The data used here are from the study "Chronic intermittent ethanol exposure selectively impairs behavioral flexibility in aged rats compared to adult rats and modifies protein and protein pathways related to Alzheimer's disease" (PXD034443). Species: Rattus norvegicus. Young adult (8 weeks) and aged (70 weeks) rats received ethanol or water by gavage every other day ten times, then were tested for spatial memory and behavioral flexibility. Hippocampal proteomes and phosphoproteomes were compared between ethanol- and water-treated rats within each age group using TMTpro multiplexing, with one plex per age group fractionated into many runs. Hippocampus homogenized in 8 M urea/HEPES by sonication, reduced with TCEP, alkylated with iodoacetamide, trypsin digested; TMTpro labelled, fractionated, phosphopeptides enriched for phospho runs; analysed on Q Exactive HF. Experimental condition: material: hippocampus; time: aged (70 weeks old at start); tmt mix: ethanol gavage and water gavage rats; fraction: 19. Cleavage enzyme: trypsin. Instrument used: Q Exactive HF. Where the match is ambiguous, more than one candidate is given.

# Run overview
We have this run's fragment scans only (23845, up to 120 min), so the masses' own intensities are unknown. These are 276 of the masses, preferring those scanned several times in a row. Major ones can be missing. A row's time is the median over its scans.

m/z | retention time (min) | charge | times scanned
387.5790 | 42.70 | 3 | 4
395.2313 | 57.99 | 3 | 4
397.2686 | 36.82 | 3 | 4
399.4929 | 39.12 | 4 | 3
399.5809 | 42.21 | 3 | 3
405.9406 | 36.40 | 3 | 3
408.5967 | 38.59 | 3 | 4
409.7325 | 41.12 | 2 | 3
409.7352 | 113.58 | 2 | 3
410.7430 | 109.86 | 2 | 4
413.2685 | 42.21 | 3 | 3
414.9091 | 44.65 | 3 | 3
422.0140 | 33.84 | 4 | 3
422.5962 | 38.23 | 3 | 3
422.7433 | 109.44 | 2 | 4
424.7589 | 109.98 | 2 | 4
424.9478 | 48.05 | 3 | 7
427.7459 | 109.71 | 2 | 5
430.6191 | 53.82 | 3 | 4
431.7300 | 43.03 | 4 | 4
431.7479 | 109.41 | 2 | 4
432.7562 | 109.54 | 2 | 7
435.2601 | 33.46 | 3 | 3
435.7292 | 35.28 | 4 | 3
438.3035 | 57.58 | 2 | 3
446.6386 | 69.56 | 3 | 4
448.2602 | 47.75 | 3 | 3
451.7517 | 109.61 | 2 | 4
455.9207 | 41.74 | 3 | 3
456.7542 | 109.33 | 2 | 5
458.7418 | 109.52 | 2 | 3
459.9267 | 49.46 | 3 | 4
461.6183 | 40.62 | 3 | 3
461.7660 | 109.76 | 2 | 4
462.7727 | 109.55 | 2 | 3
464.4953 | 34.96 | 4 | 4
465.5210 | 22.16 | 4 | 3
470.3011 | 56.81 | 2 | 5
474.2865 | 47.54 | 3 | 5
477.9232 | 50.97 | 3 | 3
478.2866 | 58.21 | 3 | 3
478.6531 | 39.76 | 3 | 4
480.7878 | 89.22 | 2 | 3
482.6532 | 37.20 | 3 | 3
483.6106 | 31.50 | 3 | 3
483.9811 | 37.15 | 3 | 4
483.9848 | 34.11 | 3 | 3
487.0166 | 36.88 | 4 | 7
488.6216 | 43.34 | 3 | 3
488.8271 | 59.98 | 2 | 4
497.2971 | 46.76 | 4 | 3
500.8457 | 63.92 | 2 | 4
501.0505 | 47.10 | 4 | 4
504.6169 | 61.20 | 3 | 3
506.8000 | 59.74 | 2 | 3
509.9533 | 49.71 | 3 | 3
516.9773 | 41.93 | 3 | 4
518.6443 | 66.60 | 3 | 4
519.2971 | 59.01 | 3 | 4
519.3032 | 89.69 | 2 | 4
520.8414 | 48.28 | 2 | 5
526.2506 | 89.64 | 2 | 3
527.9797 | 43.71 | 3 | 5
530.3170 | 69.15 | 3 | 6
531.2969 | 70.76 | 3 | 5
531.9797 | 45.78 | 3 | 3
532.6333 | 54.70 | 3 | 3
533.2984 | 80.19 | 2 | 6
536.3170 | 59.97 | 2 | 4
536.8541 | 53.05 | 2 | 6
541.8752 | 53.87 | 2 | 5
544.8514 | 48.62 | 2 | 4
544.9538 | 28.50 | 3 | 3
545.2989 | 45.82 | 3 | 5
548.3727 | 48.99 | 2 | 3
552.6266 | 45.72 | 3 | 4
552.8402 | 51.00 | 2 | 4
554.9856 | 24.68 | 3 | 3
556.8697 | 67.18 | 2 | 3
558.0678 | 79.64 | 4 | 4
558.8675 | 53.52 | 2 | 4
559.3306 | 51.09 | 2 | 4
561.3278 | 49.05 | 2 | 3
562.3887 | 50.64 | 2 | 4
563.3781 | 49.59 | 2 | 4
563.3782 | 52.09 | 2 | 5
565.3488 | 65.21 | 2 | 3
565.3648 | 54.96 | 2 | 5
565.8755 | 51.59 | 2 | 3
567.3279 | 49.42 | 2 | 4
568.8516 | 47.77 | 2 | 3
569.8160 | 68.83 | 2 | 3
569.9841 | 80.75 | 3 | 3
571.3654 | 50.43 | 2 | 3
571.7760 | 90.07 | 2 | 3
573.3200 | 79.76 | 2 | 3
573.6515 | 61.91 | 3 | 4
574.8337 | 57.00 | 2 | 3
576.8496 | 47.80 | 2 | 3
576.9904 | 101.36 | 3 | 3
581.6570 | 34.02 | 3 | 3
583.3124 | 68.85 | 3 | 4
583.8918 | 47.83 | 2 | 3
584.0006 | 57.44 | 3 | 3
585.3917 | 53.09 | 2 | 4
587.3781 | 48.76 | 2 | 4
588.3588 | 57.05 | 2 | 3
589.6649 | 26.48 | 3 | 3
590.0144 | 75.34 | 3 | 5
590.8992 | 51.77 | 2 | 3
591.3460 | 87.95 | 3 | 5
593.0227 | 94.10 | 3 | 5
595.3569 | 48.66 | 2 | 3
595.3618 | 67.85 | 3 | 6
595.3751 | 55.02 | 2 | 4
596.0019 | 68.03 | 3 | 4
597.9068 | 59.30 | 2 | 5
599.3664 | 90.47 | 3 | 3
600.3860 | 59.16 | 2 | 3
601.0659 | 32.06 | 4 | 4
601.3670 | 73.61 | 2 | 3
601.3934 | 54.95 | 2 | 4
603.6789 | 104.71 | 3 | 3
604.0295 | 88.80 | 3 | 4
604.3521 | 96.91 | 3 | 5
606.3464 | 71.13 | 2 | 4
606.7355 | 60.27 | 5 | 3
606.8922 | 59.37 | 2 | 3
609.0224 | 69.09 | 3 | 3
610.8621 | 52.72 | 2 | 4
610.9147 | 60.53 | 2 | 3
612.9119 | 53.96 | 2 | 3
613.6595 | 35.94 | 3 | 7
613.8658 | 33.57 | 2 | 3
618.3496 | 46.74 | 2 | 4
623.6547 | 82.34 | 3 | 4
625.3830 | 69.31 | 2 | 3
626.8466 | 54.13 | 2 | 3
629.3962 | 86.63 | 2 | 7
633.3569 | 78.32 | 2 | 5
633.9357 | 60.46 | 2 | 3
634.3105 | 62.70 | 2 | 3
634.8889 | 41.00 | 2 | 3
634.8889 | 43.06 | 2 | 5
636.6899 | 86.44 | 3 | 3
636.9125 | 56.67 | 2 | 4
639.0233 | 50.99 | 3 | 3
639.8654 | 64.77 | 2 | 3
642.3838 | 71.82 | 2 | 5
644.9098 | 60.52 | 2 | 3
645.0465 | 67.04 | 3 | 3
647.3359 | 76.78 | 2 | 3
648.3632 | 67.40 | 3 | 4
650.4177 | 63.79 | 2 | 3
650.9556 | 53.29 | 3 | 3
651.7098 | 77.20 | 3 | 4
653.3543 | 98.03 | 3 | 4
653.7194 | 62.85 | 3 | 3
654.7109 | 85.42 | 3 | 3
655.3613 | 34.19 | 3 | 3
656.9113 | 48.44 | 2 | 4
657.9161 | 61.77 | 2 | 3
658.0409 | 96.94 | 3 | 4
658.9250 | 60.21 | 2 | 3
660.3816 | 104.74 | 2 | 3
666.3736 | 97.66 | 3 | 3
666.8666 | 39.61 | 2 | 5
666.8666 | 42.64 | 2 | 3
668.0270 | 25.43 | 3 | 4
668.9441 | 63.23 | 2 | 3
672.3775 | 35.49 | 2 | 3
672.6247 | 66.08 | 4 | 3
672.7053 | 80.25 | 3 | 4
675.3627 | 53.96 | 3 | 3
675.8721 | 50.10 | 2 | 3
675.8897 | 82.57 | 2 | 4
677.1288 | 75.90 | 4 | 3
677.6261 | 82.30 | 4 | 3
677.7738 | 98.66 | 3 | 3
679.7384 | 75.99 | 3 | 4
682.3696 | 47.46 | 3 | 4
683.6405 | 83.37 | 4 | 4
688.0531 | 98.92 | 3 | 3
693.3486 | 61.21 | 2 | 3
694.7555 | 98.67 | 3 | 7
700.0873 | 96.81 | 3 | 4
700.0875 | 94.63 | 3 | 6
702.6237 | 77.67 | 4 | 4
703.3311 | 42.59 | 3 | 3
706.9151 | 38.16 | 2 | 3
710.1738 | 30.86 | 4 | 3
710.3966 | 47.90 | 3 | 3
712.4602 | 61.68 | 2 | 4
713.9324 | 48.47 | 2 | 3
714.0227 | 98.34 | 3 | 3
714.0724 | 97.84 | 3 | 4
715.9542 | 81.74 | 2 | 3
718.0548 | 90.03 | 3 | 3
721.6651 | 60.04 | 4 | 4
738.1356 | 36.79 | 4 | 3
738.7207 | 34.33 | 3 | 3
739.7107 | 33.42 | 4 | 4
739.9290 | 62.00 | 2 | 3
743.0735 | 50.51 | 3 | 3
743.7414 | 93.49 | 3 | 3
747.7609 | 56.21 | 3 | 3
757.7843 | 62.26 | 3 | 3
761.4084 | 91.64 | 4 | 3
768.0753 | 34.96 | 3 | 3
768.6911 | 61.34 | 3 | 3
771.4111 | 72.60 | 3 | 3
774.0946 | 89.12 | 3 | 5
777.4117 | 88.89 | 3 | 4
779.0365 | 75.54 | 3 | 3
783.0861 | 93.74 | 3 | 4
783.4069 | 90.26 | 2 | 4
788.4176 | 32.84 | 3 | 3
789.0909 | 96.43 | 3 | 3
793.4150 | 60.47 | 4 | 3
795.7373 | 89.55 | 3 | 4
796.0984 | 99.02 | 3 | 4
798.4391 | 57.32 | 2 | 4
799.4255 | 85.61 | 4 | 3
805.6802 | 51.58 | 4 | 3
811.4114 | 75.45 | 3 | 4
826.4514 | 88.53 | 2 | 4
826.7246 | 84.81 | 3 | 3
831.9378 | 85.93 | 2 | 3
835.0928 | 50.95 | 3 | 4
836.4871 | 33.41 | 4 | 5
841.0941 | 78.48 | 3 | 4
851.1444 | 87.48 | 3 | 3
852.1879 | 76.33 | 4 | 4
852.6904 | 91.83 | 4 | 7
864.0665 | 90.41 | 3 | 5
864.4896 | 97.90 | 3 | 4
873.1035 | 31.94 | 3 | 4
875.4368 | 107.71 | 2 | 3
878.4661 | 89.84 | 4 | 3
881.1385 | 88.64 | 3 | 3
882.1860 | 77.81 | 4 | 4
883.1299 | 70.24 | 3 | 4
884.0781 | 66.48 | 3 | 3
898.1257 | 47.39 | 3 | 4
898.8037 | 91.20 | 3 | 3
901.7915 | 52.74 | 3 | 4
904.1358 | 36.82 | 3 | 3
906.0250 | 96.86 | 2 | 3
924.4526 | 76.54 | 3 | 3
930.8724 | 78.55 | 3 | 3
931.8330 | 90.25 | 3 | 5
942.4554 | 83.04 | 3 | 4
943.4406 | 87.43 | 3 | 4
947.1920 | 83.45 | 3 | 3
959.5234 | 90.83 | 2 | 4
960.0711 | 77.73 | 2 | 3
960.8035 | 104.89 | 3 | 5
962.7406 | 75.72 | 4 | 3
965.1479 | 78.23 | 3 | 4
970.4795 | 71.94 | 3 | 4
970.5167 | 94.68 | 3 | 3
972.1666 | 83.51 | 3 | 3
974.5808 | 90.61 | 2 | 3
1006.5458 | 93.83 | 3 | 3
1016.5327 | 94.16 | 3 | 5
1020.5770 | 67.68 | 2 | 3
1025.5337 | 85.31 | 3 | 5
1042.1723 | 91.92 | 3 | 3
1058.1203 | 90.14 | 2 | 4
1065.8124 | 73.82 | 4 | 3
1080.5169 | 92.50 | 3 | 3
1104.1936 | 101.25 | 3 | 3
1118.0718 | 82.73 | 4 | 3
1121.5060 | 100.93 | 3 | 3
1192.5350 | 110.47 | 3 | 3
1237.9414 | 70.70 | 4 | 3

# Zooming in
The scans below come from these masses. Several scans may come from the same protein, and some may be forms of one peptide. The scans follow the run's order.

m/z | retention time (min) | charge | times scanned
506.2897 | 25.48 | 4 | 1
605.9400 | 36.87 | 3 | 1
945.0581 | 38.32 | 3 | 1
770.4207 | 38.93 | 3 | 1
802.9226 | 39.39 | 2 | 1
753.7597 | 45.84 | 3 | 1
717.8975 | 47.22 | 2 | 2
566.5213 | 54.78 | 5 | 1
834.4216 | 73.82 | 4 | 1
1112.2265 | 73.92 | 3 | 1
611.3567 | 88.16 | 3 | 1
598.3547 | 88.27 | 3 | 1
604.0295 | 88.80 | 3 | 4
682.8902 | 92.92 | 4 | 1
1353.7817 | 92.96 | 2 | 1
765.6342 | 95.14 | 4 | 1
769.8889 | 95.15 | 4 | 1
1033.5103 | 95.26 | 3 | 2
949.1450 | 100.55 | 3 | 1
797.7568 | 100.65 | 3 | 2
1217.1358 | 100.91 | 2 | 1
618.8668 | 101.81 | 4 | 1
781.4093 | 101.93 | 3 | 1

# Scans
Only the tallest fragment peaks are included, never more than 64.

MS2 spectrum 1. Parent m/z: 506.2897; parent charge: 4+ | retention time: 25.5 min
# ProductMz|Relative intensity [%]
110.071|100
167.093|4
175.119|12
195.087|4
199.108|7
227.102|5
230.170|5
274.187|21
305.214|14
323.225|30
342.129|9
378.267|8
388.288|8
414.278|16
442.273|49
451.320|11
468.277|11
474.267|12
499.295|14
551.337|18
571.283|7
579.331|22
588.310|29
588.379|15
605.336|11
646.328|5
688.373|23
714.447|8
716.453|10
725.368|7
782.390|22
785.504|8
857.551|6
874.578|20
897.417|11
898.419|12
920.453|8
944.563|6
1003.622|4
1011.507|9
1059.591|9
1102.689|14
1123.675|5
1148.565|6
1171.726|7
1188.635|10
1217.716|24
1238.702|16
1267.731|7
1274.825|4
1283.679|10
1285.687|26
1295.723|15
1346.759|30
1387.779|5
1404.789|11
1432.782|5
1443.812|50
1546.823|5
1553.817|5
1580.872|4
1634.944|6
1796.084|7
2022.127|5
Likeliest peptide: [+304.2071]-HHPEDVEPAVRK[+304.2071] (very strong, 99%)
Annotated peaks: imm(H) at 110.071, y10 at 1443.812, b1 at 442.273, y9 at 1346.759, y8 at 1217.716, b2 at 579.331, y5 at 874.578, a2 at 551.337, a1 at 414.278, intact tag at 305.214, y7 at 1102.689, y1 at 451.320, int. PED at 342.129, b5 at 920.453, int. PE-CO at 199.108, b7 at 1148.565, y5-NH3 at 857.551, b11-H2O at 1553.817, int. PE at 227.102, prec at 2022.127, y6 at 1003.622, y11 at 1580.872

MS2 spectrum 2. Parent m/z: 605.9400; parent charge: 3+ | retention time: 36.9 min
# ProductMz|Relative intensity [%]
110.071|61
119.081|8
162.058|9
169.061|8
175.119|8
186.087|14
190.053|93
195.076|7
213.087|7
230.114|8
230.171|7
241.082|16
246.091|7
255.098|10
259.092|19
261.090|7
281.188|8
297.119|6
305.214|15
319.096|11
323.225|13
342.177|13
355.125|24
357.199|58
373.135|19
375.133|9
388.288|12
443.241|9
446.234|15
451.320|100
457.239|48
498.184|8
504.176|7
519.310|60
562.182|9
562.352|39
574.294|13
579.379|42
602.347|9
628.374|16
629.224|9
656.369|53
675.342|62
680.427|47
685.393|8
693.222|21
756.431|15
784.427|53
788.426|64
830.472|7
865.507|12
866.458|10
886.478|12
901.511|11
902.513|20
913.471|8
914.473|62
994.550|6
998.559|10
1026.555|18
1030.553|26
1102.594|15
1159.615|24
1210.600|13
Likeliest peptide: [+42.0106]-M[+15.9949]EENMEEGQTQK[+304.2071] (very strong, 99%)
Annotated peaks: y1 at 451.320, b1 at 190.053, y3 at 680.427, y2 at 579.379, y2-NH3 at 562.352, int. EEN-H2O at 355.125, b5 at 693.222, int. EEN at 373.135, intact tag at 305.214, y5 at 865.507, b2 at 319.096, b2-CH4SO at 255.098, b5-CH4SO at 629.224, int. ENM at 375.133, b4 at 562.182, a1 at 162.058, b4-CH4SO at 498.184, int. EENM at 504.176, y6 at 994.550
Further peaks fit a co-eluting peptide: [+304.2071]-VDHGAEIITQSPSR, 3+, precursor 605.33. Ions: y1 at 175.119, y4 at 446.234, b2 at 519.310, y5 at 574.294, b3 at 656.369, y6 at 675.342, b5 at 784.427, y7 at 788.426, y8 at 901.511, b6 at 913.471, b7 at 1026.555, y9 at 1030.553

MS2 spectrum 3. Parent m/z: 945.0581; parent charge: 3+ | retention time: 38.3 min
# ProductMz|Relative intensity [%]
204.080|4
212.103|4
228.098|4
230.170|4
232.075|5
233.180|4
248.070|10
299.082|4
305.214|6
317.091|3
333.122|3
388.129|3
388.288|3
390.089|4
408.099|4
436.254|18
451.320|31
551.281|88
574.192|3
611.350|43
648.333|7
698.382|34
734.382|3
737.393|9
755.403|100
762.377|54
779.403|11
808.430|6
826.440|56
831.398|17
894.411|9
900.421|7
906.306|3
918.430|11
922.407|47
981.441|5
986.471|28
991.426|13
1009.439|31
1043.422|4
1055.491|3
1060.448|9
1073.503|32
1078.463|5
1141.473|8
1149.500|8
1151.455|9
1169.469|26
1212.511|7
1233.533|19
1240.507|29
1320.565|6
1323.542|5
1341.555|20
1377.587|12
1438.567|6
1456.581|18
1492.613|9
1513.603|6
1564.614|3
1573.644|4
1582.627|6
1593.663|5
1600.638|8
Likeliest peptide: [+304.2071]-MDPNC[+57.0215]SC[+57.0215]ATDGSC[+57.0215]SC[+57.0215]AGSC[+57.0215]K[+304.2071] (very strong, 99%)
Annotated peaks: y4 at 755.403, b2 at 551.281, y5 at 826.440, b4 at 762.377, b5 at 922.407, y2 at 611.350, y3 at 698.382, y7 at 1073.503, y1 at 451.320, b6 at 1009.439, b8 at 1240.507, y6 at 986.471, b7 at 1169.469, b9 at 1341.555, y8 at 1233.533, b10 at 1456.581, b1 at 436.254, b6-H2O at 991.426, y10 at 1377.587, int. C[+57.0215]S at 248.070, a5 at 894.411, b7-H2O at 1151.455, y11 at 1492.613, y4-H2O at 737.393, a7 at 1141.473, b12 at 1600.638, a8 at 1212.511, b3 at 648.333, y9 at 1320.565, b12-H2O at 1582.627, intact tag at 305.214, b10-H2O at 1438.567, b11 at 1513.603, y5-H2O at 808.430, int. C[+57.0215]A at 232.075, y12 at 1593.663, a6 at 981.441, b9-H2O at 1323.542, int. PN at 212.103, int. C[+57.0215]SC[+57.0215] at 408.099, int. C[+57.0215]A-CO at 204.080, int. C[+57.0215]SC[+57.0215]-H2O at 390.089, a4 at 734.382, y7-H2O at 1055.491, int. C[+57.0215]AT at 333.122

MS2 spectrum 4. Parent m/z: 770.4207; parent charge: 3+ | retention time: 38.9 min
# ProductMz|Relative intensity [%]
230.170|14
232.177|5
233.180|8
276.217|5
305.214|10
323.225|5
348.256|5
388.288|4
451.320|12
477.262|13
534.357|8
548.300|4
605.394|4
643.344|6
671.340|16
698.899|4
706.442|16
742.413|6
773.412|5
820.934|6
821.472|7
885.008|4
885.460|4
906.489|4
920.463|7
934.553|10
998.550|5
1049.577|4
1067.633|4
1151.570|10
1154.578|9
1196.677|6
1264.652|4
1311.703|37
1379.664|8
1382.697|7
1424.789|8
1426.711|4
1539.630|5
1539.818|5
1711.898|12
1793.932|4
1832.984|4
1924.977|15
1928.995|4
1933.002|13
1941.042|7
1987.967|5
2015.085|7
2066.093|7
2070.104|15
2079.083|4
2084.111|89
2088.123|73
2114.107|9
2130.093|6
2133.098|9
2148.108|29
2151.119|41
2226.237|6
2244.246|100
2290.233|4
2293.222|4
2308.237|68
Likeliest peptide: [+304.2071]-GDASK[+304.2071]EDIDTAM[+15.9949]K[+304.2071] (strong, 90%)
Annotated peaks: b7 at 1311.703, y4-CH4SO at 706.442, b2 at 477.262, b11 at 1711.898, y1 at 451.320, intact tag at 305.214, y6-CH4SO at 934.553, b8 at 1424.789, y2-CH4SO at 534.357, y5-CH4SO at 821.472, b6 at 1196.677, b10++ at 820.934, b9 at 1539.818, y6 at 998.550, y3-CH4SO at 605.394, y5 at 885.460, y11 at 1832.984, b5 at 1067.633, y7-CH4SO at 1049.577, b3 at 548.300

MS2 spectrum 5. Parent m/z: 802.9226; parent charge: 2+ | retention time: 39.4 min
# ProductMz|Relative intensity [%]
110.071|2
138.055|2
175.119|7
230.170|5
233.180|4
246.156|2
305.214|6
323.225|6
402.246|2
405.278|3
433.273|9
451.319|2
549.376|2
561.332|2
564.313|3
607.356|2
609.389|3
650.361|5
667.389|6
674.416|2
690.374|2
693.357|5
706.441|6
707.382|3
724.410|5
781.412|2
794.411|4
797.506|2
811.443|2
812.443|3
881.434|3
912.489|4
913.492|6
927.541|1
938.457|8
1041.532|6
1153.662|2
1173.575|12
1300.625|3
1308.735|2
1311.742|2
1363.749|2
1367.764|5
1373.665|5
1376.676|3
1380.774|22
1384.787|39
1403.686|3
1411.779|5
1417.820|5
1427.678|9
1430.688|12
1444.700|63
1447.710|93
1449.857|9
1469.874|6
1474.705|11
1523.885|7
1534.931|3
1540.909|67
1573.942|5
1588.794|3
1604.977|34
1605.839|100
Likeliest peptide: [+304.2071]-QMETSGPPAGGLR (strong, 90%)
Annotated peaks: b1 at 433.273, b6 at 938.457, y1 at 175.119, intact tag at 305.214, y7 at 667.389, y11 at 1041.532, y8 at 724.410, b3 at 693.357, y7-NH3 at 650.361, y10 at 912.489, b2 at 564.313, y8-NH3 at 707.382, b5 at 881.434, a1 at 405.278, b11-NH3 at 1300.625, y9 at 811.443, y4 at 402.246

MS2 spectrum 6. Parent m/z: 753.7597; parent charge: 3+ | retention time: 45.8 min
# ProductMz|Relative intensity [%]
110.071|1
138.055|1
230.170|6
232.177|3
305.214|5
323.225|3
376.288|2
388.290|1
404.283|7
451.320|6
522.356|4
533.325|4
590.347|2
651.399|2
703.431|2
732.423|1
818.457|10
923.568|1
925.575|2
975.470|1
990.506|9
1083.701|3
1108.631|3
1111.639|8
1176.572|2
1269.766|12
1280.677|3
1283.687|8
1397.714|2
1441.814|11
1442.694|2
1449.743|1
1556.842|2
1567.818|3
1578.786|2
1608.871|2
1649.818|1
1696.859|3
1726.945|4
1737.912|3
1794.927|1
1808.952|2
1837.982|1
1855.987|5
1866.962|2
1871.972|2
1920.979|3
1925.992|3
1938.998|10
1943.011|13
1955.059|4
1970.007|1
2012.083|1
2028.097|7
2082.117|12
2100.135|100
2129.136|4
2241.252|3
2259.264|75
Likeliest peptide: [+304.2071]-VEGLDGDGEK[+304.2071]EAK[+304.2071] (very strong, 99%)
Annotated peaks: prec at 2259.264, y6 at 1269.766, y8 at 1441.814, b5 at 818.457, b7 at 990.506, b1 at 404.283, y1 at 451.320, y12 at 1855.987, intact tag at 305.214, b2 at 533.325, y2 at 522.356, y11 at 1726.945, b11 at 1737.912, y4 at 1083.701, a1 at 376.288, y3 at 651.399, b9 at 1176.572, y9 at 1556.842, b12 at 1808.952, b4 at 703.431, b10 at 1608.871, b3 at 590.347, y12-H2O at 1837.982

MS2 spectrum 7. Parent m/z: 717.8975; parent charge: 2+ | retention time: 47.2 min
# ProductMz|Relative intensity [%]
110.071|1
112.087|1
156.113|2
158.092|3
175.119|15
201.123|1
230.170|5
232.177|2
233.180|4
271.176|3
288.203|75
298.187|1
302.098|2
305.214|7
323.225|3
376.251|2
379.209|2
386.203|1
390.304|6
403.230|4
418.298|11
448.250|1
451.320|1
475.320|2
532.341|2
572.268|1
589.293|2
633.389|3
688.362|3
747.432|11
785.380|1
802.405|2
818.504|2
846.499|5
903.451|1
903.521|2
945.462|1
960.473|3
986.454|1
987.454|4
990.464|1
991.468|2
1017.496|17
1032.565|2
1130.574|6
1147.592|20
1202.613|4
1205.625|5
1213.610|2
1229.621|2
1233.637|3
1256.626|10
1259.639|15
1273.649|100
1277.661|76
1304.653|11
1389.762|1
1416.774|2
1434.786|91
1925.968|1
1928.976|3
Likeliest peptide: [+304.2071]-IGGTNVGEDIR (very strong, 99%)
Annotated peaks: prec at 1434.786, y2 at 288.203, b9 at 1147.592, y10 at 1017.496, y1 at 175.119, b1 at 418.298, b5 at 747.432, intact tag at 305.214, a1 at 390.304, b9-NH3 at 1130.574, b6 at 846.499, y3 at 403.230, y1-NH3 at 158.092, y2-NH3 at 271.176, y9 at 960.473, y6 at 688.362, b4 at 633.389, b2 at 475.320, b8 at 1032.565, y5 at 589.293, b3 at 532.341, a6 at 818.504, y7 at 802.405, b7 at 903.521, int. GED at 302.098, y7-NH3 at 785.380, y8 at 903.451, y5-NH3 at 572.268, y3-NH3 at 386.203, imm(R-NH3) at 112.087

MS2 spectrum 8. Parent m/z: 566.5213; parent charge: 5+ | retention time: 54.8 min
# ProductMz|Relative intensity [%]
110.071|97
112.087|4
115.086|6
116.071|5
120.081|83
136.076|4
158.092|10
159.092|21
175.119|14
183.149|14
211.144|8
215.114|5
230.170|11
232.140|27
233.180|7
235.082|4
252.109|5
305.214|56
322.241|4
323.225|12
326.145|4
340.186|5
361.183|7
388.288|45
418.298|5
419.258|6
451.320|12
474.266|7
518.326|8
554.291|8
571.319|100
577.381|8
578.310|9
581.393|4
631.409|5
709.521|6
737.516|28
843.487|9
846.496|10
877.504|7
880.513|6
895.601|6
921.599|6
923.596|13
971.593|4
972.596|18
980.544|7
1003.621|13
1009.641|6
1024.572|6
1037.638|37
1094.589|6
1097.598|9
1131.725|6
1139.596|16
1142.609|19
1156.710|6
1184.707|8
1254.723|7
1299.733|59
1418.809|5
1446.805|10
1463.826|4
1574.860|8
Likeliest peptide: [+304.2071]-K[+304.2071]WNFDFQNHK[+304.2071]PLEGR (very strong, 99%)
Annotated peaks: y5 at 571.319, imm(H) at 110.071, imm(F) at 120.081, b5 at 1299.733, intact tag at 305.214, b3 at 1037.638, b1 at 737.516, y2 at 232.140, imm(W) at 159.092, int. PL-CO at 183.149, y1 at 175.119, b2 at 923.596, y6 at 1003.621, b6 at 1446.805, y1-NH3 at 158.092, y5-NH3 at 554.291, b4 at 1184.707, int. PL at 211.144, b7 at 1574.860, y3 at 361.183, y4 at 474.266, y8 at 1254.723, a1 at 709.521, a2 at 895.601, a4 at 1156.710, a3 at 1009.641, int. PLE at 340.186, y2-NH3 at 215.114, a6 at 1418.809, int. NH at 252.109, imm(R-NH3) at 112.087

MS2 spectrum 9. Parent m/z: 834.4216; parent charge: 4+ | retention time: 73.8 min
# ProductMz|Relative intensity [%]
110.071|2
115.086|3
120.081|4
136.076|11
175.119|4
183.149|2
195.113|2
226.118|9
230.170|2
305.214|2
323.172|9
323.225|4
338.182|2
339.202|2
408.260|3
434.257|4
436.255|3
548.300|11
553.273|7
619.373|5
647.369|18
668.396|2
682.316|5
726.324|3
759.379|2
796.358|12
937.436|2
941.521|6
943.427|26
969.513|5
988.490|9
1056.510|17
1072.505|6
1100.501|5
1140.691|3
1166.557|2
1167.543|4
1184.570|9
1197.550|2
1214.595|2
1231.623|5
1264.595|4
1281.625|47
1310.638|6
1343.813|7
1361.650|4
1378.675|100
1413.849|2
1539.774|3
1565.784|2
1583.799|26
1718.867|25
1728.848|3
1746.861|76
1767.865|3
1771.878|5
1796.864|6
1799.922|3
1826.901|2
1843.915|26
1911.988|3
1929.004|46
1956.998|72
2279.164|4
Likeliest peptide: [+304.2071]-ENVPEDSRPPTGYPLPPQIFNESQYR (very strong, 99%)
Annotated peaks: y11 at 1378.675, b13 at 1746.861, b15 at 1956.998, y10 at 1281.625, a15 at 1929.004, y7 at 943.427, b14 at 1843.915, b12 at 1583.799, a13 at 1718.867, b3 at 647.369, y8 at 1056.510, y6 at 796.358, imm(Y) at 136.076, b2 at 548.300, b6 at 988.490, int. PQ at 226.118, y9 at 1184.570, int. PPQ at 323.172, y4 at 553.273, b8 at 1231.623, a3 at 619.373, y5 at 682.316, y10-NH3 at 1264.595, imm(F) at 120.081, y1 at 175.119, b18 at 2279.164, b1 at 434.257, y9-NH3 at 1167.543, y11-NH3 at 1361.650, int. LPPQ at 436.255, b13-H2O at 1728.848, int. PQI at 339.202, y9-H2O at 1166.557, b8-NH3 at 1214.595, b14-NH3 at 1826.901, y2 at 338.182, int. PP at 195.113, b12-H2O at 1565.784, intact tag at 305.214

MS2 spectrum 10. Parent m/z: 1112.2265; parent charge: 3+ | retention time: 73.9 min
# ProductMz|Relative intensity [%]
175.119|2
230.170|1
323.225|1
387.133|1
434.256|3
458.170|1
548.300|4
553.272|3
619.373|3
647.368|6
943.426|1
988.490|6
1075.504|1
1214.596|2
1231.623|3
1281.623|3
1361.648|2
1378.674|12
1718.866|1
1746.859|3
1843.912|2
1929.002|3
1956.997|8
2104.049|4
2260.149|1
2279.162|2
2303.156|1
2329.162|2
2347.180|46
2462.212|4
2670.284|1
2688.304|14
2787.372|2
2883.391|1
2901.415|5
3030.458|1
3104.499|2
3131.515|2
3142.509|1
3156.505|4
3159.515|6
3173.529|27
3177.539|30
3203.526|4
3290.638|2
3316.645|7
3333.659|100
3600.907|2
Same neutral mass as scan 9, at another charge and at about the same time. The peaks in common include that scan's b14, b15, b18, y1, y4, y7, y10 and y11.
Likeliest peptide: [+304.2071]-ENVPEDSRPPTGYPLPPQIFNESQYR (very strong, 99%)
Annotated peaks: y20 at 2347.180, y23 at 2688.304, y11 at 1378.674, b15 at 1956.997, b3 at 647.368, b6 at 988.490, y25 at 2901.415, y18 at 2104.049, b2 at 548.300, y21 at 2462.212, a15 at 1929.002, y10 at 1281.623, b13 at 1746.859, y4 at 553.272, b8 at 1231.623, a3 at 619.373, b1 at 434.256, y1 at 175.119, y24 at 2787.372, y20-H2O at 2329.162, y11-NH3 at 1361.648, b14 at 1843.912, b18 at 2279.162, b8-NH3 at 1214.596, y7 at 943.426, a13 at 1718.866, y23-H2O at 2670.284, y25-H2O at 2883.391, y19 at 2260.149

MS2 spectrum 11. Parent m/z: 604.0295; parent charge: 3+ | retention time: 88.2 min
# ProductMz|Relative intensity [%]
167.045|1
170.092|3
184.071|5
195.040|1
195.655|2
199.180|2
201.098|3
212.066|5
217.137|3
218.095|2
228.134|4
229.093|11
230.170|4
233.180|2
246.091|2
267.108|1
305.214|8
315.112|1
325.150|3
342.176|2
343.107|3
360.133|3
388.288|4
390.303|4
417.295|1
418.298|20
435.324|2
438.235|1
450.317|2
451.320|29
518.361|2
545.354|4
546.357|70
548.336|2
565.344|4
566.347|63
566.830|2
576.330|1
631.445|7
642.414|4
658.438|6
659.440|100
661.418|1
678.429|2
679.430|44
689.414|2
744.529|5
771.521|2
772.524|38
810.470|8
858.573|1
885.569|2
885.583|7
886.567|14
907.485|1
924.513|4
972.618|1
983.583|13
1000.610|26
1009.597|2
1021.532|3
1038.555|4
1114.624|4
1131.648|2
Likeliest peptide: [+304.2071]-IQLINNMLDK[+304.2071] (very strong, 99%)
Annotated peaks: b3 at 659.440, b2 at 546.357, y2 at 566.347, y3 at 679.430, b4 at 772.524, y1 at 451.320, b6 at 1000.610, b1 at 418.298, b5 at 886.567, b6-NH3 at 983.583, int. NN at 229.093, y4 at 810.470, intact tag at 305.214, a3 at 631.445, a4 at 744.529, a1 at 390.303, b3-NH3 at 642.414, b7-NH3 at 1114.624, int. IN at 228.134, y5 at 924.513, y6 at 1038.555, y6-NH3 at 1021.532, int. NNM at 360.133, int. NN-CO at 201.098, int. NM at 246.091, int. NM-CO at 218.095, int. INN at 342.176, a2 at 518.361, y2-H2O at 548.336, b7 at 1131.648, y3-H2O at 661.418, y7++ at 576.330, y5-NH3 at 907.485, a6 at 972.618, a5 at 858.573

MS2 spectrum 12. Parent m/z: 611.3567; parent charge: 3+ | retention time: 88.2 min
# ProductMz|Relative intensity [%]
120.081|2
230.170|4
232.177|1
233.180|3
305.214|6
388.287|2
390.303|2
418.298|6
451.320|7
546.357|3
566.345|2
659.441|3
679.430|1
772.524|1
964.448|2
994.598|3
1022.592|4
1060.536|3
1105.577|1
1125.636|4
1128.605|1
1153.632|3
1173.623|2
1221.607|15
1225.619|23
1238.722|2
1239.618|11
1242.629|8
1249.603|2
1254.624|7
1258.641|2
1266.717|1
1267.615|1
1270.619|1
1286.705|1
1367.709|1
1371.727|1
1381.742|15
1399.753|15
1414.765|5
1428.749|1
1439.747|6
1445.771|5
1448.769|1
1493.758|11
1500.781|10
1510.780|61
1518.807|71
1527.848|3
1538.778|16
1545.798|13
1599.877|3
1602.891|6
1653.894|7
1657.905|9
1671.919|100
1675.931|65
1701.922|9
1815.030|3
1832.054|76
Likeliest peptide: unknown

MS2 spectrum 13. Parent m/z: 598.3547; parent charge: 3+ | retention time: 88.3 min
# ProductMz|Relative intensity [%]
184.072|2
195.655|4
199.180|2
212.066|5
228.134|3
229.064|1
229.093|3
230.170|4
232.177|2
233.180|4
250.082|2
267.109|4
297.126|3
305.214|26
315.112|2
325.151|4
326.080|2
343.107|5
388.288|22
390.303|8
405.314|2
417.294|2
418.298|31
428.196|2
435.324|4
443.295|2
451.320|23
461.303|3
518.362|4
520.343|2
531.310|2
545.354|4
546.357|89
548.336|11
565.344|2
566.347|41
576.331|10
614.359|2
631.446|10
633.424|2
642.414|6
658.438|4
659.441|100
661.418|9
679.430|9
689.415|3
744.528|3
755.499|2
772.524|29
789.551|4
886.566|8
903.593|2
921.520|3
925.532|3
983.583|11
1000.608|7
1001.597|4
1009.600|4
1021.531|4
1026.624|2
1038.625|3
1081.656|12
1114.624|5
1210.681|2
Against scan 11, the neutral mass is about 17.02 Da lighter. Shared peaks include that scan's b1, b2, b3, b4, b5, y1, y2 and y3. Shifted by that mass: that scan's b6 to 983.583, b7 to 1114.624, y6 to 1021.531.
Likeliest peptide: [+304.2071]-IQLINN[-17.0265]MLDK[+304.2071] (moderate, 65%)
Annotated peaks: b3 at 659.441, b2 at 546.357, y2 at 566.347, b1 at 418.298, b4 at 772.524, intact tag at 305.214, y1 at 451.320, b6 at 983.583, y2-H2O at 548.336, a3 at 631.446, y3 at 679.430, y3-H2O at 661.418, b5 at 886.566, a1 at 390.303, b3-NH3 at 642.414, int. NN[-17.0265] at 212.066, b7 at 1114.624, int. NN[-17.0265]M at 343.107, a2 at 518.362, y6 at 1021.531, int. INN[-17.0265] at 325.151, a4 at 744.528, int. IN at 228.134, int. NN[-17.0265]-CO at 184.072, b8-NH3 at 1210.681, b4-NH3 at 755.499, int. N[-17.0265]M at 229.064

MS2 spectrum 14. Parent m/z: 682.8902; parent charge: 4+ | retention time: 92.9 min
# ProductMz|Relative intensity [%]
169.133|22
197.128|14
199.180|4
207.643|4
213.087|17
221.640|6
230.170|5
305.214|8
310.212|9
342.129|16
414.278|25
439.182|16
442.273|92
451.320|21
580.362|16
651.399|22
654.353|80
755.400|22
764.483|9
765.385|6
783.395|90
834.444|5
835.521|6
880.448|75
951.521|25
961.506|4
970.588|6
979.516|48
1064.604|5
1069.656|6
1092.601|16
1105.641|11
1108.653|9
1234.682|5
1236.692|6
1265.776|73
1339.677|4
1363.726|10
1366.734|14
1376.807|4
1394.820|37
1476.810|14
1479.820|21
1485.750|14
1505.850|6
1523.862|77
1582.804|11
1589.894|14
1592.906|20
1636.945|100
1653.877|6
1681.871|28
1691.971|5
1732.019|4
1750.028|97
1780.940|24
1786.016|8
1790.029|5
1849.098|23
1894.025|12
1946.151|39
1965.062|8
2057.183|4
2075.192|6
Likeliest peptide: [+304.2071]-HPDEPVLLEEPVVLALAEK[+304.2071] + a sodium ion in place of a proton (+21.982 Da) (site open) (strong, 90%)
Annotated peaks: y12 at 1636.945, y13 at 1750.028, b1 at 442.273, b4 at 783.395, b3 at 654.353, y11 at 1523.862, b5 at 880.448, b6 at 979.516, y15 at 1946.151, y10 at 1394.820, b12 at 1681.871, a1 at 414.278, a6 at 951.521, b13 at 1780.940, y14 at 1849.098, a4 at 755.400, int. PV-CO at 169.133, y3 at 651.399, y1 at 451.320, int. PD at 213.087, b7 at 1092.601, y2 at 580.362, int. PDE at 342.129, int. PDEP at 439.182, int. PV at 197.128, b10 at 1485.750, b14 at 1894.025, b11 at 1582.804, y4 at 764.483, int. PVL at 310.212, intact tag at 305.214, b15 at 1965.062, y11-H2O at 1505.850, y16 at 2075.192, b4-H2O at 765.385, y5 at 835.521, b1++ at 221.640, a12 at 1653.877, a7 at 1064.604, y10-H2O at 1376.807, y16-H2O at 2057.183, b6-H2O at 961.506, y13-H2O at 1732.019

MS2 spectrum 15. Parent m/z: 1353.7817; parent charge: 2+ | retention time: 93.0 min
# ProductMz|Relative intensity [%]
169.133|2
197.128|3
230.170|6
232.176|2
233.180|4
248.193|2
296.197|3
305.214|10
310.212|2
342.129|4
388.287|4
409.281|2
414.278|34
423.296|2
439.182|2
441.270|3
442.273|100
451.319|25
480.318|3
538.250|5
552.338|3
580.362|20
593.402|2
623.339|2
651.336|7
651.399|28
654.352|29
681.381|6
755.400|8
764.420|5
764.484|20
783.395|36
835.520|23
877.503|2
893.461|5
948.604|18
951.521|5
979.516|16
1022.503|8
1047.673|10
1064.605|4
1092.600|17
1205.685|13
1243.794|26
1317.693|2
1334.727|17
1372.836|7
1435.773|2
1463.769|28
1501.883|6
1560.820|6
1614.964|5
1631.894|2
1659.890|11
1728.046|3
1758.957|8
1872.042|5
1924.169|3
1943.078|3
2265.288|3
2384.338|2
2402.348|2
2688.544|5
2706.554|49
Against scan 14, the neutral mass is about 21.98 Da lighter. Shared peaks include scan 14's b4, b6, b7, y1, y2, y3, y4 and y5. Moved by the same mass: that scan's b10 to 1463.769, b11 to 1560.820, b12 to 1659.890, b13 to 1758.957, b14 to 1872.042.
Likeliest peptide: [+304.2071]-HPDEPVLLEEPVVLALAEK[+304.2071] (very strong, 99%)
Annotated peaks: b1 at 442.273, prec at 2706.554, b4 at 783.395, a1 at 414.278, b3 at 654.352, y3 at 651.399, b10 at 1463.769, y9 at 1243.794, y1 at 451.319, y5 at 835.520, y4 at 764.484, y2 at 580.362, y6 at 948.604, b7 at 1092.600, b9 at 1334.727, b6 at 979.516, b8 at 1205.685, b12 at 1659.890, intact tag at 305.214, y7 at 1047.673, a4 at 755.400, b13 at 1758.957, y10 at 1372.836, int. PDEPVL at 651.336, int. PVLLEE at 681.381, b11 at 1560.820, y11 at 1501.883, b14 at 1872.042, y12 at 1614.964, a6 at 951.521, int. PDEPV at 538.250, int. PDE at 342.129, a7 at 1064.605, b15 at 1943.078, y15 at 1924.169, int. PVVLA at 480.318, int. PVV at 296.197, int. PVLLE at 552.338, y13 at 1728.046, int. PV at 197.128, y18 at 2265.288, a10 at 1435.773, int. PVL at 310.212, int. PVVLAL at 593.402, int. PV-CO at 169.133, int. PDEP at 439.182, int. PVVL at 409.281, int. PVLL at 423.296, a12 at 1631.894

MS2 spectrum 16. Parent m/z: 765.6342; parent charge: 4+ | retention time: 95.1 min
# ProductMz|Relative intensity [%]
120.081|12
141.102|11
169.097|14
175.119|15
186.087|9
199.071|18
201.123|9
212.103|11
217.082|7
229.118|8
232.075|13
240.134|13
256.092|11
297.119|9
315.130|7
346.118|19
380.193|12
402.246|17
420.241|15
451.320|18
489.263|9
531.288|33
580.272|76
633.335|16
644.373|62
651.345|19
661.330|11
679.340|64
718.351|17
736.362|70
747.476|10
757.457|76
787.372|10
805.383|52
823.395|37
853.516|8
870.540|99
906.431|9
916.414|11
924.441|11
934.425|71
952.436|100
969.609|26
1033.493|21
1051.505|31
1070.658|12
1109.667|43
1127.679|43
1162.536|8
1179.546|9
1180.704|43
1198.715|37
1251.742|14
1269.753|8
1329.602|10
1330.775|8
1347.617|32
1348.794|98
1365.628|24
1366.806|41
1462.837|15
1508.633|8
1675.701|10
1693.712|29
Likeliest peptide: [+304.2071]-DC[+57.0215]VGSEVENAC[+57.0215]AN[-17.0265]PAAGTVILLENLR (moderate, 65%); else [+304.2071]-DC[+57.0215]VGSEVEN[-17.0265]AC[+57.0215]ANPAAGTVILLENLR (very weak, 5%)
Too few site-determining ions to place the modification firmly.
Annotated peaks for the leading candidate: b6 at 952.436, y7 at 870.540, y13-H2O at 1348.794, y6 at 757.457, b2 at 580.272, b6-H2O at 934.425, b4 at 736.362, b3 at 679.340, y5 at 644.373, b5-H2O at 805.383, y10 at 1127.679, y11-H2O at 1180.704, y10-H2O at 1109.667, y13 at 1366.806, b5 at 823.395, y11 at 1198.715, y4 at 531.288, b10-H2O at 1347.617, b7 at 1051.505, b13 at 1693.712, y8 at 969.609, b10 at 1365.628, b7-H2O at 1033.493, a3 at 651.345, int. NAC[+57.0215] at 346.118, int. SE-H2O at 199.071, y3 at 402.246, b4-H2O at 718.351, b1 at 420.241, y1 at 175.119, y12-H2O at 1251.742, int. PA at 169.097, int. PAA at 240.134, int. AC[+57.0215] at 232.075, y9 at 1070.658, a6 at 924.441, b3-H2O at 661.330, int. PA-CO at 141.102, b13-H2O at 1675.701, int. ENA-H2O at 297.119, int. TV at 201.123, int. NA at 186.087, int. EV at 229.118, b8-H2O at 1162.536, y7-NH3 at 853.516, b11-NH3 at 1508.633, y12 at 1269.753, int. ENA at 315.130, int. SE at 217.082

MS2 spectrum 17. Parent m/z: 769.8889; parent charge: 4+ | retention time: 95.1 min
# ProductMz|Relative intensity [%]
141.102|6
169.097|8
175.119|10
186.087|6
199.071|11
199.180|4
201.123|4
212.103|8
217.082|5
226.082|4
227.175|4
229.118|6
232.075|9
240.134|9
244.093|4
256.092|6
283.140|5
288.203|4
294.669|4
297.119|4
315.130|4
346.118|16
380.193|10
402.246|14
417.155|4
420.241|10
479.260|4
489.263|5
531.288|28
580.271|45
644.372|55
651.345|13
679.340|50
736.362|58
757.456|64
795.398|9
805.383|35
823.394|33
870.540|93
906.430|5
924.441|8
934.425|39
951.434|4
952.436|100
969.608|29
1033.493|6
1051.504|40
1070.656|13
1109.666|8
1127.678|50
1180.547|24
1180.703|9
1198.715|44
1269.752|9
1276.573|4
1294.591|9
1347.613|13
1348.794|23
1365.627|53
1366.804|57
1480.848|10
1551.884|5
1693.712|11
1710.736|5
Likeliest peptide: [+304.2071]-DC[+57.0215]VGSEVENAC[+57.0215]ANPAAGTVILLENLR (very strong, 99%)
Annotated peaks: b6 at 952.436, y7 at 870.540, y6 at 757.456, b4 at 736.362, y13 at 1366.804, y5 at 644.372, b10 at 1365.627, b3 at 679.340, y10 at 1127.678, b2 at 580.271, y11 at 1198.715, b7 at 1051.504, b6-H2O at 934.425, b5-H2O at 805.383, b5 at 823.394, y8 at 969.608, y4 at 531.288, b8 at 1180.547, y13-H2O at 1348.794, int. NAC[+57.0215] at 346.118, y3 at 402.246, a3 at 651.345, y9 at 1070.656, b10-H2O at 1347.613, int. SE-H2O at 199.071, b13-NH3 at 1693.712, b1 at 420.241, y1 at 175.119, y14 at 1480.848, y12 at 1269.752, int. PAA at 240.134, int. AC[+57.0215] at 232.075, y11-H2O at 1180.703, a5 at 795.398, b9 at 1294.591, a6 at 924.441, y10-H2O at 1109.666, int. PA at 169.097, int. NP at 212.103, int. NA at 186.087, int. EV at 229.118, int. PA-CO at 141.102, b7-H2O at 1033.493, y15 at 1551.884, int. SE at 217.082, b13 at 1710.736, int. ANP at 283.140, int. TV at 201.123, int. ENA at 315.130, int. EN at 244.093, int. EN-H2O at 226.082, int. ENA-H2O at 297.119, int. IL-CO at 199.180, y2 at 288.203, int. NAC[+57.0215]A at 417.155, int. IL at 227.175, b9-H2O at 1276.573

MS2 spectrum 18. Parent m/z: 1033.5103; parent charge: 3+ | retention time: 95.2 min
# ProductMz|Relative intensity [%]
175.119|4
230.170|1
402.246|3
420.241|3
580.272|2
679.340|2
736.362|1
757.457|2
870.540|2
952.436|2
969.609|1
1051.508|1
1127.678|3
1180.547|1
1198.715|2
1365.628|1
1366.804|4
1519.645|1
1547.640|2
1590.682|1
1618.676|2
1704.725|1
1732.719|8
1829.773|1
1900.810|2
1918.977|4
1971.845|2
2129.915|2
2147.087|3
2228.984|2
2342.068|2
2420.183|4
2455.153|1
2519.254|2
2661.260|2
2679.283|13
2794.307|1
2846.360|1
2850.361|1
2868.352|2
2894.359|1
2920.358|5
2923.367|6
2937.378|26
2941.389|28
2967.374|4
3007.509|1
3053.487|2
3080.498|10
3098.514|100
Likeliest peptide: no peptide assigned

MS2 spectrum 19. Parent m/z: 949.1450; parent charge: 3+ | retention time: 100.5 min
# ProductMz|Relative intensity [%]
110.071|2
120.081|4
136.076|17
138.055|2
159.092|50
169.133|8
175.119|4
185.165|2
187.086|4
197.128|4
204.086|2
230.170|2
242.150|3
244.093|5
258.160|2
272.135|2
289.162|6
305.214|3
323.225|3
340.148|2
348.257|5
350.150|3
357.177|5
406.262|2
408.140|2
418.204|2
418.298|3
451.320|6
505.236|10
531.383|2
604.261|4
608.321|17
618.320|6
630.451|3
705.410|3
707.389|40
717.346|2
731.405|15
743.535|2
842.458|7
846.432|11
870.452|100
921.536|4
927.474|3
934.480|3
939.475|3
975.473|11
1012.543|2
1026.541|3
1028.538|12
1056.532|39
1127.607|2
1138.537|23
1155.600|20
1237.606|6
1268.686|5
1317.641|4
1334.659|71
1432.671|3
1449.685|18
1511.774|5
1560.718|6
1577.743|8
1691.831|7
Likeliest peptide: [+304.2071]-TSDVYWVLQDPVYEDLLSENR (very strong, 99%)
Annotated peaks: b5 at 870.452, y11 at 1334.659, imm(W) at 159.092, b4 at 707.389, b6 at 1056.532, y9 at 1138.537, b7 at 1155.600, y12 at 1449.685, imm(Y) at 136.076, b3 at 608.321, y6 at 731.405, a6 at 1028.538, y7 at 846.432, y8 at 975.473, y4 at 505.236, y13 at 1577.743, int. PV-CO at 169.133, a5 at 842.458, y13-NH3 at 1560.718, y10 at 1237.606, y2 at 289.162, y5 at 618.320, b10 at 1511.774, int. LQD at 357.177, b8 at 1268.686, int. QD at 244.093, int. PVYED at 604.261, y1 at 175.119, int. PV at 197.128, y11-NH3 at 1317.641, int. YW at 350.150, int. LQ at 242.150, y12-NH3 at 1432.671, intact tag at 305.214, a7 at 1127.607, int. PVYEDL at 717.346, b1 at 406.262, y3 at 418.204, int. YED at 408.140, y2-NH3 at 272.135

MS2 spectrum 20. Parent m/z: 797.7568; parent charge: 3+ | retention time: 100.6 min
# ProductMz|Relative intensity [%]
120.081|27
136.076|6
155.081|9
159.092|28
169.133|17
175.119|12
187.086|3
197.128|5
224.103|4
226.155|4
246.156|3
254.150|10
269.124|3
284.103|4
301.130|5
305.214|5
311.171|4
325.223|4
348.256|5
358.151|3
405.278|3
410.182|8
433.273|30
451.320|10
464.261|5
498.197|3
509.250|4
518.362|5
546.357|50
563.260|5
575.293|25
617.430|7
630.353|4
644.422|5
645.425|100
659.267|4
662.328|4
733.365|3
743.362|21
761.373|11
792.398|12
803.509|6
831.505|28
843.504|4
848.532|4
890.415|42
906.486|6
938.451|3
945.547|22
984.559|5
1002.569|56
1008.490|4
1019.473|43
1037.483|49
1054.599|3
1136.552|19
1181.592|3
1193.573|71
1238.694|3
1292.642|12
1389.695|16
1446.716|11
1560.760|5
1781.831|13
Likeliest peptide: [+304.2071]-QIVWNGPVGVFEWE[-18.0106]AFAR (strong, 90%)
Annotated peaks: b3 at 645.425, y10 at 1193.573, b6 at 1002.569, b2 at 546.357, y8 at 1037.483, y8-H2O at 1019.473, y7 at 890.415, b1 at 433.273, b4 at 831.505, imm(W) at 159.092, imm(F) at 120.081, y5 at 575.293, b5 at 945.547, y6-H2O at 743.362, y9 at 1136.552, int. PV-CO at 169.133, y12 at 1389.695, y11 at 1292.642, y1 at 175.119, y6 at 761.373, y13 at 1446.716, int. GPV at 254.150, int. GP at 155.081, a3 at 617.430, a4 at 803.509, a2 at 518.362, y4 at 464.261, y14 at 1560.760, int. PV at 197.128, intact tag at 305.214, b6-H2O at 984.559, int. WN at 301.130, int. GPVG at 311.171, a1 at 405.278, int. WNG at 358.151, int. NGP at 269.124, int. EWE[-18.0106]A at 498.197, b9-NH3 at 1238.694, y2 at 246.156

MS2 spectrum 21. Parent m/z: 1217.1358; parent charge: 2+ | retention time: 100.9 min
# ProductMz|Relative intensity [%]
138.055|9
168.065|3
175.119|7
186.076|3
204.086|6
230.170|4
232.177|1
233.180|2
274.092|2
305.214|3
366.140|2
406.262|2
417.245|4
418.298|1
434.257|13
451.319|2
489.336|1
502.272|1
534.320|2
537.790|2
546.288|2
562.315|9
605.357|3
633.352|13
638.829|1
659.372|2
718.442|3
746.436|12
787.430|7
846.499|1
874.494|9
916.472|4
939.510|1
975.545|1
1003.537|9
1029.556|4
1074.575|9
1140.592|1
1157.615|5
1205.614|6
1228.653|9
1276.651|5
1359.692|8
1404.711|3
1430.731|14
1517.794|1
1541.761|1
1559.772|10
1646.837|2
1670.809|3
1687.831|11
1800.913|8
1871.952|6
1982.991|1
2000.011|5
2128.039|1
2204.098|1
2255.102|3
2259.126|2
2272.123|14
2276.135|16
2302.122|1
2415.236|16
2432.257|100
Likeliest peptide: [+304.2071]-EQALQEAMAQLEQLELER (very strong, 99%)
Annotated peaks: y12 at 1430.731, b3 at 633.352, b1 at 434.257, b4 at 746.436, y14 at 1687.831, y13 at 1559.772, y10 at 1228.653, b2 at 562.315, b7 at 1074.575, b6 at 1003.537, b5 at 874.494, y11 at 1359.692, y15 at 1800.913, y1 at 175.119, y6 at 787.430, b8 at 1205.614, y16 at 1871.952, b9 at 1276.651, y17 at 2000.011, y9 at 1157.615, y8 at 1029.556, y3 at 417.245, y7 at 916.472, b10 at 1404.711, intact tag at 305.214, a4 at 718.442, a3 at 605.357, y14-NH3 at 1670.809, a1 at 406.262, y5 at 659.372, y4 at 546.288, b12 at 1646.837, a2 at 534.320, y17-NH3 at 1982.991, a5 at 846.499, y13-H2O at 1541.761, b11 at 1517.794, a6 at 975.545, y9-NH3 at 1140.592

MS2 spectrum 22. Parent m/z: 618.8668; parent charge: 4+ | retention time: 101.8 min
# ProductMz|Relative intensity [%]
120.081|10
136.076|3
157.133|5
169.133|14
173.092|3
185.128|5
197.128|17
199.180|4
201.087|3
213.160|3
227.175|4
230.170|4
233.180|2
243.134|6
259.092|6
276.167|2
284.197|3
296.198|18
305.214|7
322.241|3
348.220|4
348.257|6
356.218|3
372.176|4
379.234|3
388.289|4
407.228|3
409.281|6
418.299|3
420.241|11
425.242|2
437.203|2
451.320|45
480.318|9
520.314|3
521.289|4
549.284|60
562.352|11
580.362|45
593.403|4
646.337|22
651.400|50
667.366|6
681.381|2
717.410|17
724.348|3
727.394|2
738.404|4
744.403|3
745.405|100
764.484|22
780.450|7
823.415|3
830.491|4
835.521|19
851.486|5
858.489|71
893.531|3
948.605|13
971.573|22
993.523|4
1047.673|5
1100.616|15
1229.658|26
Relative to scan 15, this peptide measures about 234.11 Da lighter. Shared peaks include that scan's y1, y2, y3, y4, y5, y6 and y7. Moved by the same mass: that scan's b3 to 420.241 (b1 here), b4 to 549.284 (b2 here), b6 to 745.405 (b4 here), b7 to 858.489 (b5 here), b8 to 971.573 (b6 here).
Likeliest peptide: [+304.2071]-DEPVLLEEPVVLALAEK[+304.2071] (very strong, 99%)
Annotated peaks: b4 at 745.405, b5 at 858.489, b2 at 549.284, y3 at 651.400, y1 at 451.320, y2 at 580.362, b8 at 1229.658, y4 at 764.484, b6 at 971.573, b3 at 646.337, y5 at 835.521, int. PVV at 296.198, a4 at 717.410, int. PV at 197.128, b7 at 1100.616, int. PV-CO at 169.133, y6 at 948.605, b1 at 420.241, y2-H2O at 562.352, int. PVVLA at 480.318, intact tag at 305.214, int. PVVL at 409.281, int. LE at 243.134, int. EE at 259.092, int. LA-CO at 157.133, int. LA at 185.128, y7 at 1047.673, int. LL at 227.175, int. PVVLAL at 593.403, int. LEE at 372.176, int. LL-CO at 199.180, a5 at 830.491, a2 at 521.289, int. AE-CO at 173.092, int. AE at 201.087, int. LLE at 356.218, int. VLA at 284.197, int. VL at 213.160, b4-H2O at 727.394, int. EPVV at 425.242, int. PVLLEE at 681.381

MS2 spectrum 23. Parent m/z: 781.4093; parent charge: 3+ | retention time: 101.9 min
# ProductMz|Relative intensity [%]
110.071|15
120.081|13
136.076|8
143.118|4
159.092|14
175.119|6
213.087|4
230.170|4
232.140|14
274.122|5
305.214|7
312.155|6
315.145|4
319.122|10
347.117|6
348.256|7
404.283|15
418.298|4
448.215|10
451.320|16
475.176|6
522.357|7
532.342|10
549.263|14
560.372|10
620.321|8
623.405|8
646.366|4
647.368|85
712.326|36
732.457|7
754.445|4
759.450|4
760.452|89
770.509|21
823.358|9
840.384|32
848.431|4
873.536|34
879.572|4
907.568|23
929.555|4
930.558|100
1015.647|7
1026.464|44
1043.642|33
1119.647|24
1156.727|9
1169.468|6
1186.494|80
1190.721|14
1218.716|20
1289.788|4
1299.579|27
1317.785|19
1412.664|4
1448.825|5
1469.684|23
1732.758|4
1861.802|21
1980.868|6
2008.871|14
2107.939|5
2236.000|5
Likeliest peptide: [+304.2071]-VQDLIGLIC[+57.0215]WQYTSEGR (very strong, 99%)
Annotated peaks: b6 at 930.558, b4 at 760.452, b3 at 647.368, y9 at 1186.494, y8 at 1026.464, y6 at 712.326, b5 at 873.536, b7 at 1043.642, y7 at 840.384, y10 at 1299.579, y12 at 1469.684, b1 at 404.283, y5 at 549.263, imm(W) at 159.092, y2 at 232.140, b2 at 532.342, y4 at 448.215, int. C[+57.0215]W-CO at 319.122, b8 at 1156.727, y7-NH3 at 823.358, imm(Y) at 136.076, a4 at 732.457, intact tag at 305.214, a7 at 1015.647, int. C[+57.0215]W at 347.117, int. C[+57.0215]WQ at 475.176, y1 at 175.119, y9-NH3 at 1169.468, int. IC[+57.0215] at 274.122, y14++ at 848.431, y11 at 1412.664, int. WQ at 315.145

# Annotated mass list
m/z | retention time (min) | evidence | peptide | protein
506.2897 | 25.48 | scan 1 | [+304.2071]-HHPEDVEPAVRK[+304.2071] | Akr1a1
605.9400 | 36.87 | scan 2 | [+42.0106]-M[+15.9949]EENMEEGQTQK[+304.2071] | Gpm6a
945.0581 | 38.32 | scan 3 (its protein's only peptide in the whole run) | [+304.2071]-MDPNC[+57.0215]SC[+57.0215]ATDGSC[+57.0215]SC[+57.0215]AGSC[+57.0215]K[+304.2071] | Mt2 (rests on one peptide)
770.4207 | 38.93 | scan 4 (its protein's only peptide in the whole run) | [+304.2071]-GDASK[+304.2071]EDIDTAM[+15.9949]K[+304.2071] | Hadh (rests on one peptide)
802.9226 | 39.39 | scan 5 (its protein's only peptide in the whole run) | [+304.2071]-QMETSGPPAGGLR | Svip (rests on one peptide)
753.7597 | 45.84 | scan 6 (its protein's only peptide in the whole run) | [+304.2071]-VEGLDGDGEK[+304.2071]EAK[+304.2071] | Lrpap1 (rests on one peptide)
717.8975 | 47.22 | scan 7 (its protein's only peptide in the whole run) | [+304.2071]-IGGTNVGEDIR | Eif4a3 (rests on one peptide)
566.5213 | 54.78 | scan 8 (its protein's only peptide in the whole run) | [+304.2071]-K[+304.2071]WNFDFQNHK[+304.2071]PLEGR | Cdkn1b (rests on one peptide)
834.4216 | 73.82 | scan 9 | [+304.2071]-ENVPEDSRPPTGYPLPPQIFNESQYR | Sh3bgrl
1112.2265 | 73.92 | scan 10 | [+304.2071]-ENVPEDSRPPTGYPLPPQIFNESQYR | Sh3bgrl
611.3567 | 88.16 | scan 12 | unknown | -
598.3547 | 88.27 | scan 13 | [+304.2071]-IQLINN[-17.0265]MLDK[+304.2071] (uncertain) | Pgk1, if the peptide is right
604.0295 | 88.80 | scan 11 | [+304.2071]-IQLINNMLDK[+304.2071] | Pgk1
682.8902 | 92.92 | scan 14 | [+304.2071]-HPDEPVLLEEPVVLALAEK[+304.2071] and a sodium ion in place of a proton (+21.982 Da), position not fixed by the fragments | Akr1a1
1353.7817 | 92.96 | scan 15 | [+304.2071]-HPDEPVLLEEPVVLALAEK[+304.2071] | Akr1a1
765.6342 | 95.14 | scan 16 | [+304.2071]-DC[+57.0215]VGSEVENAC[+57.0215]AN[-17.0265]PAAGTVILLENLR (uncertain) | Pgk1, if the peptide is right
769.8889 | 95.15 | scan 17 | [+304.2071]-DC[+57.0215]VGSEVENAC[+57.0215]ANPAAGTVILLENLR | Pgk1
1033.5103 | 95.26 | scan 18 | unknown | -
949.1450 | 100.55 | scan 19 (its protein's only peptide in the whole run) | [+304.2071]-TSDVYWVLQDPVYEDLLSENR | Casd1 (rests on one peptide)
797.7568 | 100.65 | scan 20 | [+304.2071]-QIVWNGPVGVFEWE[-18.0106]AFAR | Pgk1
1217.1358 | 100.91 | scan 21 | [+304.2071]-EQALQEAMAQLEQLELER | Swap70
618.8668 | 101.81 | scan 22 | [+304.2071]-DEPVLLEEPVVLALAEK[+304.2071] | Akr1a1
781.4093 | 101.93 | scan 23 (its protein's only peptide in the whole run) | [+304.2071]-VQDLIGLIC[+57.0215]WQYTSEGR | Mapkap1 (rests on one peptide)

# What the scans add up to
- Scans 1, 14, 15 and 22: 3 peptides of Aldo-keto reductase family 1 member A1 (Akr1a1, P51635). These scans cover residues 86-97 and 222-240 of its 325 residues.
- Scans 11, 17 and 20: 3 peptides of Phosphoglycerate kinase 1 (Pgk1, P16617). These scans cover residues 98-123, 221-230 and 333-350 of its 417 residues. Scans 13 and 16 may belong here too.